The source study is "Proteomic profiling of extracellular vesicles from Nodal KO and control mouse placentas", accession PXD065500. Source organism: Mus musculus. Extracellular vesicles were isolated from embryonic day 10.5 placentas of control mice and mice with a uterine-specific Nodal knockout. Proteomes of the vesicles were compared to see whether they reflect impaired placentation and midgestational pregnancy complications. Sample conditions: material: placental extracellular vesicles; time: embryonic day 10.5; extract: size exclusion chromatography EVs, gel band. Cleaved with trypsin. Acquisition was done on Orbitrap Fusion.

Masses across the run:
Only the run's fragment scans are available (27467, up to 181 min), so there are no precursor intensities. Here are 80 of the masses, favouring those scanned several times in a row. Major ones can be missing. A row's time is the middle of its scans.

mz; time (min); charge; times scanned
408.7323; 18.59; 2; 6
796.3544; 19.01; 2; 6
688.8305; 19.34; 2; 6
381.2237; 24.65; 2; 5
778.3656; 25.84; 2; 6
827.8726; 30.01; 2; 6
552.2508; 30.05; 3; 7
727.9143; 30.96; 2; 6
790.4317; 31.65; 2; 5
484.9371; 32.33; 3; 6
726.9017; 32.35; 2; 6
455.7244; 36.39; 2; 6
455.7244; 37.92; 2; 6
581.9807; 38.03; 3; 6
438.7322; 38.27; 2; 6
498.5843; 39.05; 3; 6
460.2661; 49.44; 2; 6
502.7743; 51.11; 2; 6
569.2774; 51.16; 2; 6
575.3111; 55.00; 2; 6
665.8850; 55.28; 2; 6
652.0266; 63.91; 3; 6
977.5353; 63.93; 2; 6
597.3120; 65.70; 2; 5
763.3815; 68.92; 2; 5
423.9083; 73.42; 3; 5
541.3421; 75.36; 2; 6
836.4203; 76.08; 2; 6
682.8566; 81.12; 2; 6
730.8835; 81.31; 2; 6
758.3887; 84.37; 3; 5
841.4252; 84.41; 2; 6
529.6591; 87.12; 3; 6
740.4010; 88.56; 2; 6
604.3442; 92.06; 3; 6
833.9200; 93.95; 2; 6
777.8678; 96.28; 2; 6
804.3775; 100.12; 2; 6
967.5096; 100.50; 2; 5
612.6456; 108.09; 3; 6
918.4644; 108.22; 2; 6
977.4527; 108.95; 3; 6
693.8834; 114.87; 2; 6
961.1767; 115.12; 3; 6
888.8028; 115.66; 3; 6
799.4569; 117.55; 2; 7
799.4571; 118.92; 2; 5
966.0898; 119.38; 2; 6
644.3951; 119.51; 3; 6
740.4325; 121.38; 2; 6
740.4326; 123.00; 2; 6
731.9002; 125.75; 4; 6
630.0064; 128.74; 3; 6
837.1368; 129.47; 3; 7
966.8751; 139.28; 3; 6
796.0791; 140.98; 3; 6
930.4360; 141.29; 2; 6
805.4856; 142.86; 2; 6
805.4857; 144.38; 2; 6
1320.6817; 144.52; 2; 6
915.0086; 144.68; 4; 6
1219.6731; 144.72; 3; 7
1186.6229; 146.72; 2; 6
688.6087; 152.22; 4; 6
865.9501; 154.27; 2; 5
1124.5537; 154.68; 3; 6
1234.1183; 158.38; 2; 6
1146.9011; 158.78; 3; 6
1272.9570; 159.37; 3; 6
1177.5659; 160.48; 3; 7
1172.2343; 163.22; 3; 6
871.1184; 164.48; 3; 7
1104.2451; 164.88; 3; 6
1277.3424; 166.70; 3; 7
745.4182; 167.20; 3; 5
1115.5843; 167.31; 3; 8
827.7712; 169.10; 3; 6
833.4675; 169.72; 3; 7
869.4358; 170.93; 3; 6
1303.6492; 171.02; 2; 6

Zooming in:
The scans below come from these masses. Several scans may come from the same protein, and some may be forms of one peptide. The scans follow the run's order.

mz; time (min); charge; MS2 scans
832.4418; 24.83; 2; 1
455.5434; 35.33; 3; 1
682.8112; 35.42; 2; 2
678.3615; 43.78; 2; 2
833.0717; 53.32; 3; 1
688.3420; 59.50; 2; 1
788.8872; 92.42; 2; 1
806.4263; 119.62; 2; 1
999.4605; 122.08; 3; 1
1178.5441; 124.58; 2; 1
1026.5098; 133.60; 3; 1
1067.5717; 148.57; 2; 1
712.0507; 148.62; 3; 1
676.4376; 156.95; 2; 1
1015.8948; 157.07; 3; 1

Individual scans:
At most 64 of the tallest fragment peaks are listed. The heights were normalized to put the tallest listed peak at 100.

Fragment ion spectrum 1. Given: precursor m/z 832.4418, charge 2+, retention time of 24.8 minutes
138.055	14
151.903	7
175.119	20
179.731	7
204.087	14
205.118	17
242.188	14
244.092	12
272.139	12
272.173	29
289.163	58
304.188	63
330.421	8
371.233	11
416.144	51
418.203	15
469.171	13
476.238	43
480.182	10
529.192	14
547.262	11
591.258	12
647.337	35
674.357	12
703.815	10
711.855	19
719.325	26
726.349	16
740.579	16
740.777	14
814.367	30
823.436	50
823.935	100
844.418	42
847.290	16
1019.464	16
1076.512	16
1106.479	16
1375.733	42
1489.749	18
Peptide call: LKETVYNLREENR
Match confidence: confident
Other candidates: -
Peak annotations:
mz,ion
175.119,y1
289.163,y2
418.203,y3
547.262,y4
647.337,y10²⁺
711.855,y11²⁺
242.188,b2
371.233,b3
1375.733,b11
1489.749,b12
272.139,y2-NH3
1076.512,y8-NH3
823.436,parent-H2O²⁺
823.935,parent-NH3²⁺
244.092,internal EN

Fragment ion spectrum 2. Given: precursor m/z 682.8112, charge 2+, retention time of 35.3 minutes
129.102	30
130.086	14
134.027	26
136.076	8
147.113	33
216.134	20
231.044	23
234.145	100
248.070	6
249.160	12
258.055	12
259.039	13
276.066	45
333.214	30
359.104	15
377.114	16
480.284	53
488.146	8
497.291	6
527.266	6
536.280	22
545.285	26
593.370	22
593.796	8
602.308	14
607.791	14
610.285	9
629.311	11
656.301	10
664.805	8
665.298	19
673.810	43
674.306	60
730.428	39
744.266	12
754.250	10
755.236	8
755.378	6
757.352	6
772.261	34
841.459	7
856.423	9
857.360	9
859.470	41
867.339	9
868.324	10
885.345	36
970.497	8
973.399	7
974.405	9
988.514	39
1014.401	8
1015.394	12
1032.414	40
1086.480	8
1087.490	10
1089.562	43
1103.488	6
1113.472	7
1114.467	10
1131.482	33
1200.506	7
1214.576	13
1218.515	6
Peptide call: C[+58.0055]NTEEHIFVSK
Match confidence: fairly confident
Other candidates: -
Peak annotations:
mz,ion
147.113,y1
234.145,y2
333.214,y3
480.284,y4
593.370,y5
730.428,y6
859.470,y7
988.514,y8
1089.562,y9
545.285,y9²⁺
602.308,y10²⁺
276.066,b2
377.114,b3
772.261,b6
885.345,b7
1032.414,b8
1131.482,b9
1218.515,b10
129.102,y1-H2O
130.086,y1-NH3
216.134,y2-H2O
841.459,y7-H2O
970.497,y8-H2O
536.280,y9-H2O²⁺
593.796,y10-NH3²⁺
258.055,b2-H2O
259.039,b2-NH3
359.104,b3-H2O
488.146,b4-H2O
754.250,b6-H2O
755.236,b6-NH3
867.339,b7-H2O
868.324,b7-NH3
1014.401,b8-H2O
1015.394,b8-NH3
1113.472,b9-H2O
1200.506,b10-H2O
134.027,a1
248.070,a2
744.266,a6
857.360,a7
1103.488,a9
673.810,parent-H2O²⁺
674.306,parent-NH3²⁺
497.291,internal HIFV
527.266,internal EHIF

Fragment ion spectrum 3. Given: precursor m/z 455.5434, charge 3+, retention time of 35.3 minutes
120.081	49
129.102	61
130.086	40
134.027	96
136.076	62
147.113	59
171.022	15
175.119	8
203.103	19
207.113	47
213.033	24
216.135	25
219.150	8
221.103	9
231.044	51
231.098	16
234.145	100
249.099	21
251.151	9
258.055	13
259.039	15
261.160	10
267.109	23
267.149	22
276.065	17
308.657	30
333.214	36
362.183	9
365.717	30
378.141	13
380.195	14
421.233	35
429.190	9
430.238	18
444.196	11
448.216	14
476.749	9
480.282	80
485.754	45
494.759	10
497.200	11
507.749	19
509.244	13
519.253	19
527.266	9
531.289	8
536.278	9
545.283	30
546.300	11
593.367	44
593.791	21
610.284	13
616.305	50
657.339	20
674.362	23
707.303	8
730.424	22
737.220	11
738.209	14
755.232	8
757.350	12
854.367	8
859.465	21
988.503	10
The same neutral mass as scan 2, at another charge and at about the same time. Recurring here: that scan's y2, y3, y4, y5, y6, y7, y8 and y9²⁺.
Peptide call: C[+58.0055]NTEEHIFVSK
Match confidence: fairly confident
Other candidates: -
Peak annotations:
mz,ion
147.113,y1
234.145,y2
333.214,y3
480.282,y4
593.367,y5
730.424,y6
365.717,y6²⁺
859.465,y7
430.238,y7²⁺
988.503,y8
494.759,y8²⁺
545.283,y9²⁺
276.065,b2
129.102,y1-H2O
130.086,y1-NH3
216.135,y2-H2O
421.233,y7-H2O²⁺
485.754,y8-H2O²⁺
536.278,y9-H2O²⁺
593.791,y10-NH3²⁺
258.055,b2-H2O
259.039,b2-NH3
755.232,b6-NH3
134.027,a1
203.103,internal TE-CO
231.098,internal TE
249.099,internal EH-H2O
251.151,internal HI
261.160,internal IF
267.109,internal EH
362.183,internal EHI-H2O
380.195,internal EHI
497.200,internal TEEH
509.244,internal EEHI
527.266,internal EHIF
120.081,immonium F

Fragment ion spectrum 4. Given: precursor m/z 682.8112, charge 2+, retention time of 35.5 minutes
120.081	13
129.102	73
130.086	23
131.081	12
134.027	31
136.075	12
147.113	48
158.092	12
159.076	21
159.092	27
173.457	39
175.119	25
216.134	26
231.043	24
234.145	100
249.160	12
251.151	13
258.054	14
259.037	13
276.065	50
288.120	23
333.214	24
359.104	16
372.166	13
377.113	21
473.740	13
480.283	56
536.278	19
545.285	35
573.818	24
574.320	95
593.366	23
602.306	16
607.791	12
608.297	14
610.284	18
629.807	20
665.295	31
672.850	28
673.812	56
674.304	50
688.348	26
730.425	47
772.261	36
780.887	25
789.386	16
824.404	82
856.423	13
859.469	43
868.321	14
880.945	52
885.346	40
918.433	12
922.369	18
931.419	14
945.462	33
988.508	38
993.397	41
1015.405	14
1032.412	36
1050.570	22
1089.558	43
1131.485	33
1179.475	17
Same precursor as scan 2 and at about the same time. The peaks in common include that scan's y4, y5, y6, y7, y8, y9, y9²⁺ and y10²⁺.
Peptide call: C[+58.0055]NTEEHIFVSK
Match confidence: fairly confident
Other candidates: -
Peak annotations:
mz,ion
147.113,y1
234.145,y2
333.214,y3
480.283,y4
593.366,y5
730.425,y6
859.469,y7
988.508,y8
1089.558,y9
545.285,y9²⁺
602.306,y10²⁺
276.065,b2
377.113,b3
772.261,b6
885.346,b7
1032.412,b8
1131.485,b9
129.102,y1-H2O
130.086,y1-NH3
216.134,y2-H2O
536.278,y9-H2O²⁺
258.054,b2-H2O
259.037,b2-NH3
359.104,b3-H2O
868.321,b7-NH3
134.027,a1
673.812,parent-H2O²⁺
674.304,parent-NH3²⁺
251.151,internal HI
120.081,immonium F

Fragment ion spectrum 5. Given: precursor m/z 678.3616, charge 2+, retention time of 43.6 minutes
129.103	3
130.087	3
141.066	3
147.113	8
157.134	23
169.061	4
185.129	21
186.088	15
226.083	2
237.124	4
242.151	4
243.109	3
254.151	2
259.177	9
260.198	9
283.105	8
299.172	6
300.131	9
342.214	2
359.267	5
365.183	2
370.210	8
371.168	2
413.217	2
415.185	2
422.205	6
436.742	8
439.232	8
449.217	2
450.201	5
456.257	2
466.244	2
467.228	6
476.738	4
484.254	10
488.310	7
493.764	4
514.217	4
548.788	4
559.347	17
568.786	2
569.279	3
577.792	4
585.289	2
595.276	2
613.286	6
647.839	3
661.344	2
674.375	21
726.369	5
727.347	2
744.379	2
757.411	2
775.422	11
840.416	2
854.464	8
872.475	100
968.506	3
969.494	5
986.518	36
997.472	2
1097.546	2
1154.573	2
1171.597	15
Peptide call: TTPSPKTPPGSASK
Match confidence: tentative
Other candidates: -
Peak annotations:
mz,ion
147.113,y1
449.217,y5
744.379,y8
872.475,y9
436.742,y9²⁺
969.494,y10
484.254,b5
129.103,y1-H2O
130.087,y1-NH3
726.369,y8-H2O
727.347,y8-NH3
854.464,y9-H2O
476.738,y10-NH3²⁺
568.786,y12-NH3²⁺
466.244,b5-H2O

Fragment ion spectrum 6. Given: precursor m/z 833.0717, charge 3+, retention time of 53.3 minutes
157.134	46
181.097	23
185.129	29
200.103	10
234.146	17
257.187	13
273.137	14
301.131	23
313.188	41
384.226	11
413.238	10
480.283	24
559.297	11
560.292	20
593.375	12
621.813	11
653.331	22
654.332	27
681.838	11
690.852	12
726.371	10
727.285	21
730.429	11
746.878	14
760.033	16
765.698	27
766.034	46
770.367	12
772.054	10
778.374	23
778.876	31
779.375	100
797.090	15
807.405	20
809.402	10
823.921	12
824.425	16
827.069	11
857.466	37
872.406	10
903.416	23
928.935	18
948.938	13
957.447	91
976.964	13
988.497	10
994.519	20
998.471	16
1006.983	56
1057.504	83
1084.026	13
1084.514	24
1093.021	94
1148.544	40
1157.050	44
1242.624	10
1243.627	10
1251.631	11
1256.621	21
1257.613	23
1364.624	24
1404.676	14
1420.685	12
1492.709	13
Compared with scan 3, this peptide measures about 1132.58 Da heavier. Recurring here: scan 3's y2, y4, y5 and y6.
Peptide call: ALQATVGNSYKC[+58.0055]NTEEHIFVSK
Match confidence: fairly confident
Other candidates: -
Peak annotations:
mz,ion
234.146,y2
480.283,y4
593.375,y5
730.429,y6
1364.624,y11
1492.709,y12
928.935,y15²⁺
957.447,y16²⁺
1006.983,y17²⁺
1057.504,y18²⁺
1093.021,y19²⁺
1157.050,y20²⁺
809.402,y21³⁺
185.129,b2
313.188,b3
384.226,b4
948.938,y16-NH3²⁺
998.471,y17-NH3²⁺
1084.026,y19-H2O²⁺
1084.514,y19-NH3²⁺
1148.544,y20-NH3²⁺
824.425,b9-H2O
157.134,a2
827.069,parent-H2O³⁺
200.103,internal QA

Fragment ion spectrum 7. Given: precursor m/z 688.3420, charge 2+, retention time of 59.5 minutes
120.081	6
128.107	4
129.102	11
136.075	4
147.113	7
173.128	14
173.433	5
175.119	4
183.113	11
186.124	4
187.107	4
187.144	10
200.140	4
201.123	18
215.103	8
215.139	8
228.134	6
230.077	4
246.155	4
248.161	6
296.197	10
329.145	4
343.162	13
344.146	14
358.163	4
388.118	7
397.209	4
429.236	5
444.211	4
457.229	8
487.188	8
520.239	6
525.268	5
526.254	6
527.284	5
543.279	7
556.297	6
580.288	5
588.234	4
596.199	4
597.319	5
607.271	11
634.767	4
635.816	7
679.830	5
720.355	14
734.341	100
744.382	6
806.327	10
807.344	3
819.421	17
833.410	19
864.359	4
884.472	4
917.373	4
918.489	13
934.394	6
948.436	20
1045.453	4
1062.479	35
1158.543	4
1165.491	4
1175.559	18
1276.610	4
Peptide call: VTLNDVPC[+58.0055]EVTK
Match confidence: fairly confident
Other candidates: -
Peak annotations:
mz,ion
147.113,y1
248.161,y2
734.341,y6
833.410,y7
948.436,y8
1062.479,y9
1175.559,y10
1276.610,y11
201.123,b2
543.279,b5
129.102,y1-H2O
1045.453,y9-NH3
1158.543,y10-NH3
183.113,b2-H2O
296.197,b3-H2O
525.268,b5-H2O
526.254,b5-NH3
173.128,a2
679.830,parent-NH3²⁺
187.144,internal TL-CO
200.140,internal LN-CO
215.139,internal TL
228.134,internal LN
230.077,internal ND
329.145,internal NDV
343.162,internal LND
388.118,internal PC[+58.0055]E
444.211,internal TLND
487.188,internal VPC[+58.0055]E
588.234,internal PC[+58.0055]EVT
Likely also present: VDEIVVLSGDNSK/2 at m/z 687.86, with b2 215.103, b3 344.146, b4 457.229, y5 520.239, b5 556.297, y6 607.271, y7 720.355, y8 819.421, y9 918.489

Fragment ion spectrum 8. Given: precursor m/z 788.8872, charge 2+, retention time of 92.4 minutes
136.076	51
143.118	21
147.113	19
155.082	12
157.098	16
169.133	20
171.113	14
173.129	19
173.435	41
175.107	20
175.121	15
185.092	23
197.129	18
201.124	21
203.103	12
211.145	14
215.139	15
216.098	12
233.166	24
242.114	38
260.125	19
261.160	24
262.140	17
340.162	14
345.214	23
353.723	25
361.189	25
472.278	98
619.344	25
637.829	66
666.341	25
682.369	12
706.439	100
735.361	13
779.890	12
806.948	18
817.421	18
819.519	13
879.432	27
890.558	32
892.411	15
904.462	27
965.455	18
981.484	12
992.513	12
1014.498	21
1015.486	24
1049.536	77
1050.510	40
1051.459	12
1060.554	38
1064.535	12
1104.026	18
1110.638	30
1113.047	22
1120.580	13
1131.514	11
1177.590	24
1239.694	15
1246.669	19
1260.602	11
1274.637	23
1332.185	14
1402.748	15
Peptide call: STGGPGAGLC[+58.0055]VFPLDK
Match confidence: fairly confident
Other candidates: -
Peak annotations:
mz,ion
147.113,y1
262.140,y2
472.278,y4
619.344,y5
879.432,y7
992.513,y8
1049.536,y9
1120.580,y10
1177.590,y11
1274.637,y12
637.829,y12²⁺
666.341,y13²⁺
779.890,parent-H2O²⁺
216.098,internal TGG

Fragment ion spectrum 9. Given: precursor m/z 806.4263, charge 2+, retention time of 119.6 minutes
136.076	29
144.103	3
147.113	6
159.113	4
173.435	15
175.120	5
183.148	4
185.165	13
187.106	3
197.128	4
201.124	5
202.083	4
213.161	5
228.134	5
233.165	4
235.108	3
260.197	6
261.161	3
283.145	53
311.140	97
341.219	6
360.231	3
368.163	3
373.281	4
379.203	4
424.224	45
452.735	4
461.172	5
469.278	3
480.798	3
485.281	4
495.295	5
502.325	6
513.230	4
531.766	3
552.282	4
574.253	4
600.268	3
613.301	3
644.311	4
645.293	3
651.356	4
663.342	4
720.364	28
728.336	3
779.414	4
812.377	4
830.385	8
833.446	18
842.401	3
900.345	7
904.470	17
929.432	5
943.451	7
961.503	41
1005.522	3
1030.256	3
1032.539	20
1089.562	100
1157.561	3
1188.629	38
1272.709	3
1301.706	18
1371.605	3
Peptide call: YFLVGAGAIGC[+58.0055]ELLK
Match confidence: fairly confident
Other candidates: -
Peak annotations:
mz,ion
147.113,y1
260.197,y2
373.281,y3
502.325,y4
663.342,y5
720.364,y6
833.446,y7
961.503,y9
1032.539,y10
1089.562,y11
1188.629,y12
1301.706,y13
311.140,b2
424.224,b3
651.356,b6
779.414,b8
283.145,a2
185.165,internal LV-CO
213.161,internal LV
228.134,internal VGA
233.165,internal FL-CO
261.161,internal FL
341.219,internal LVGA
360.231,internal FLV
461.172,internal IGC[+58.0055]E
136.076,immonium Y

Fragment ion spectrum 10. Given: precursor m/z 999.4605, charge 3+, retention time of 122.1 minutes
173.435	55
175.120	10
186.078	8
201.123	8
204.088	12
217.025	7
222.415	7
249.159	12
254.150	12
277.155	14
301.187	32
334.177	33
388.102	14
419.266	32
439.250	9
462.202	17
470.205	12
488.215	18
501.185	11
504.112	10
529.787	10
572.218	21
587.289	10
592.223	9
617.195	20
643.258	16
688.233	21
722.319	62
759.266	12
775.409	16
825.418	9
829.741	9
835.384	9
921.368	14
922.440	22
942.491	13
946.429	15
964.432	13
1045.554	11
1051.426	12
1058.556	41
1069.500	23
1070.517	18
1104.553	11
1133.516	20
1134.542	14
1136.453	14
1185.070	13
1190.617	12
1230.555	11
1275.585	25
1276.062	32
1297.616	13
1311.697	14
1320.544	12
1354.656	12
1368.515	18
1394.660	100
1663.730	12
Peptide call: YLGIPGDKEYC[+58.0055]ISSDDLFSLPYC[+58.0055]PGK
Match confidence: fairly confident
Other candidates: -
Peak annotations:
mz,ion
301.187,y3
462.202,y4
722.319,y6
922.440,y8
1069.500,y9
277.155,b2
334.177,b3
964.432,b17²⁺
249.159,a2
1070.517,y9+i

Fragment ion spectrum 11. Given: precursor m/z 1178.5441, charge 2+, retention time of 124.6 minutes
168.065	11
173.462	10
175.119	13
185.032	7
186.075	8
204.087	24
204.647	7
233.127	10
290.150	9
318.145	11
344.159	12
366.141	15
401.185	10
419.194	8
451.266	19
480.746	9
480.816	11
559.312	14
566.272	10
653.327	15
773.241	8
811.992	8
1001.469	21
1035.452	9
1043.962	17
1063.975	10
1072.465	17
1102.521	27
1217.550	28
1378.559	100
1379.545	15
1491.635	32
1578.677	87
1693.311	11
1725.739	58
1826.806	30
Peptide call: VLGPYTFSIC[+58.0055]DTSNFSDYIR
Match confidence: fairly confident
Other candidates: -
Peak annotations:
mz,ion
175.119,y1
451.266,y3
653.327,y5
1001.469,y8
1102.521,y9
1217.550,y10
1378.559,y11
1491.635,y12
1578.677,y13
1725.739,y14
1826.806,y15
1043.962,y17²⁺
1072.465,y18²⁺
1035.452,y17-NH3²⁺
1063.975,y18-NH3²⁺
318.145,internal GPY
419.194,internal GPYT
1379.545,y11+i

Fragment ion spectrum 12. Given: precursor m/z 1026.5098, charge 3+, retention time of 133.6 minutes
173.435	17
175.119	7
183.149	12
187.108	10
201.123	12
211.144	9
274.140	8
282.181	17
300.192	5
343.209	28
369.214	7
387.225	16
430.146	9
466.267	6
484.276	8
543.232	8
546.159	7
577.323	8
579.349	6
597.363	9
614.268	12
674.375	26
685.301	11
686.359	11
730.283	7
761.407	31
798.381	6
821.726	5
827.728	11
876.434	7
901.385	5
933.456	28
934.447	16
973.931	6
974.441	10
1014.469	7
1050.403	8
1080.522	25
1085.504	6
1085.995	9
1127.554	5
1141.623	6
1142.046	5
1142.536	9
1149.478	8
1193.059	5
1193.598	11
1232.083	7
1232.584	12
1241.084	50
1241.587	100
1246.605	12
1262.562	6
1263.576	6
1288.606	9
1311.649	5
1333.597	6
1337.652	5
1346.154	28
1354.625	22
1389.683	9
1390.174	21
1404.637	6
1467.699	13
Peptide call: LSVSPLPTLTEDDELLC[+58.0055]LFGDSPPHPAR
Match confidence: fairly confident
Other candidates: -
Peak annotations:
mz,ion
175.119,y1
343.209,y3
577.323,y5
674.375,y6
761.407,y7
876.434,y8
933.456,y9
1080.522,y10
1193.598,y11
1354.625,y12
1467.699,y13
1085.504,y19²⁺
1142.046,y20²⁺
1241.084,y22²⁺
1346.154,y24²⁺
1389.683,y25²⁺
201.123,b2
300.192,b3
387.225,b4
484.276,b5
597.363,b6
1232.083,y22-H2O²⁺
1232.584,y22-NH3²⁺
1337.652,y24-NH3²⁺
282.181,b3-H2O
369.214,b4-H2O
466.267,b5-H2O
579.349,b6-H2O
183.149,internal PL-CO
187.108,internal SV
211.144,internal PL
274.140,internal SVS
934.447,y9+i
1085.995,y19²⁺+i
1142.536,y20²⁺+i
1241.587,y22²⁺+i
1390.174,y25²⁺+i

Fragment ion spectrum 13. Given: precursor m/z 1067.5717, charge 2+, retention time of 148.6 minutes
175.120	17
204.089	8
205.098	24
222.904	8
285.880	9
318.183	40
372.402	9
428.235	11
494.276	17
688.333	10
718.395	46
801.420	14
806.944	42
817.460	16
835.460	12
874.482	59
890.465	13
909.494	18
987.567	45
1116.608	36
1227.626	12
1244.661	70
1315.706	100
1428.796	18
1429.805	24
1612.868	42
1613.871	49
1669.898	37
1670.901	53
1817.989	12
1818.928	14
Peptide call: GFLFGPSLAQELGVGC[+58.0055]VLIR
Match confidence: fairly confident
Other candidates: -
Peak annotations:
mz,ion
175.120,y1
718.395,y6
817.460,y7
874.482,y8
987.567,y9
1116.608,y10
1244.661,y11
1315.706,y12
1428.796,y13
1612.868,y15
806.944,y15²⁺
1669.898,y16
835.460,y16²⁺
205.098,b2
318.183,b3
890.465,b9
1227.626,y11-NH3
801.420,b8-H2O
1429.805,y13+i
1613.871,y15+i
1670.901,y16+i

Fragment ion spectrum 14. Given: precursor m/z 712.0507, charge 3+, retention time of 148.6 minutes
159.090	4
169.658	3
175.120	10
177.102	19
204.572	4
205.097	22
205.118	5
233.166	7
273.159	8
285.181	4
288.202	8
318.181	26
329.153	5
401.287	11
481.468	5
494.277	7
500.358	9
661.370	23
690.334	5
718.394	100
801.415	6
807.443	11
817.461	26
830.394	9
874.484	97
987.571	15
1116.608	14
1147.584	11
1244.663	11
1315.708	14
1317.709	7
Same neutral mass as scan 13, at another charge and at about the same time. Recurring here: scan 13's y1, y6, y7, y8, y9, y10, y11 and y12.
Peptide call: GFLFGPSLAQELGVGC[+58.0055]VLIR
Match confidence: fairly confident
Other candidates: -
Peak annotations:
mz,ion
175.120,y1
288.202,y2
401.287,y3
500.358,y4
661.370,y5
718.394,y6
817.461,y7
874.484,y8
987.571,y9
1116.608,y10
1244.663,y11
1315.708,y12
205.097,b2
318.181,b3
1147.584,b11
177.102,a2

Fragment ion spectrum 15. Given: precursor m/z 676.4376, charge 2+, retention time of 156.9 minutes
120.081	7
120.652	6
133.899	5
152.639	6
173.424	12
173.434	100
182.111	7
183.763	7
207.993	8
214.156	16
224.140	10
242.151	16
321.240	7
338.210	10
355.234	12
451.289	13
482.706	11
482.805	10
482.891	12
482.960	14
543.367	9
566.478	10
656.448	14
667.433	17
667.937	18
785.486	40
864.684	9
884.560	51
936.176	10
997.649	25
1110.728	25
Peptide call: QLLLVELAALLR
Match confidence: confident
Other candidates: -
Peak annotations:
mz,ion
543.367,y5
656.448,y6
785.486,y7
884.560,y8
997.649,y9
1110.728,y10
242.151,b2
355.234,b3
224.140,b2-H2O
338.210,b3-NH3
451.289,b4-NH3
214.156,a2
667.433,parent-H2O²⁺
667.937,parent-H2O²⁺+i

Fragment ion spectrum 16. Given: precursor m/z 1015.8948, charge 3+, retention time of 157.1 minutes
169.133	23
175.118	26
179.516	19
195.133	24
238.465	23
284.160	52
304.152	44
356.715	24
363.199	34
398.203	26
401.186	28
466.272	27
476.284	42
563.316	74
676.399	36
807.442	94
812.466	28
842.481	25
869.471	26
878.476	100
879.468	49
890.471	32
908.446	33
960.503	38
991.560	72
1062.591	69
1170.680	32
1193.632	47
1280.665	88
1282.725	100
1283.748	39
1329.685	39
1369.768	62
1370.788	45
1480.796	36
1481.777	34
Peptide call: LVALNSDKNTLISPVSISMALAMLSLSTR
Match confidence: confident
Other candidates: -
Peak annotations:
mz,ion
175.118,y1
363.199,y3
476.284,y4
563.316,y5
676.399,y6
807.442,y7
878.476,y8
991.560,y9
1062.591,y10
1193.632,y11
1280.665,y12
1480.796,y14
1282.725,b12
1369.768,b13
284.160,internal SPV
879.468,y8+i
1283.748,b12+i
1370.788,b13+i
1481.777,y14+i

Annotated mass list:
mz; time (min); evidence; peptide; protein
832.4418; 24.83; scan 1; LKETVYNLREENR; Golim4
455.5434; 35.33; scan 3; C[+58.0055]NTEEHIFVSK; Lamp1
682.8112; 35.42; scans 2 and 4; C[+58.0055]NTEEHIFVSK; Lamp1
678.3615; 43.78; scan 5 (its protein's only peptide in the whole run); TTPSPKTPPGSASK (uncertain); Mapt, if the peptide is right (rests on one peptide)
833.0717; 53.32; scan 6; ALQATVGNSYKC[+58.0055]NTEEHIFVSK; Lamp1
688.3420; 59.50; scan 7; VTLNDVPC[+58.0055]EVTK; Plxnb2
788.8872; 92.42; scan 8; STGGPGAGLC[+58.0055]VFPLDK; Plxnb2
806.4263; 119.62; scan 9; YFLVGAGAIGC[+58.0055]ELLK; Uba1 (or a close relative)
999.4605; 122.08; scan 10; YLGIPGDKEYC[+58.0055]ISSDDLFSLPYC[+58.0055]PGK; Txnrd1
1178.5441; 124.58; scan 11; VLGPYTFSIC[+58.0055]DTSNFSDYIR; Uba1
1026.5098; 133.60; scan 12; LSVSPLPTLTEDDELLC[+58.0055]LFGDSPPHPAR; Plxnb2
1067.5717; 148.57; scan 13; GFLFGPSLAQELGVGC[+58.0055]VLIR; Aprt
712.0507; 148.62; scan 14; GFLFGPSLAQELGVGC[+58.0055]VLIR; Aprt
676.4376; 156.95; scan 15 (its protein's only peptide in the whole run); QLLLVELAALLR; Tnfaip2 (rests on one peptide)
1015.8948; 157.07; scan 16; LVALNSDKNTLISPVSISMALAMLSLSTR; Serpina6

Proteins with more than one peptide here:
- Scans 2, 3, 4 and 6: 2 peptides of Lysosome-associated membrane glycoprotein 1 (Lamp1, P11438). These scans cover residues 316-337 of its 406 residues.
- Scans 7, 8 and 12: 3 peptides of Plexin-B2 (Plxnb2, B2RXS4). These scans cover residues 304-319, 541-568 and 933-944 of its 1842 residues.
- Scans 9 and 11: 2 peptides of Ubiquitin-like modifier-activating enzyme 1 (Uba1, Q02053). These scans cover residues 269-288 and 471-485 of its 1058 residues. 1 of the peptides could also come from a close relative.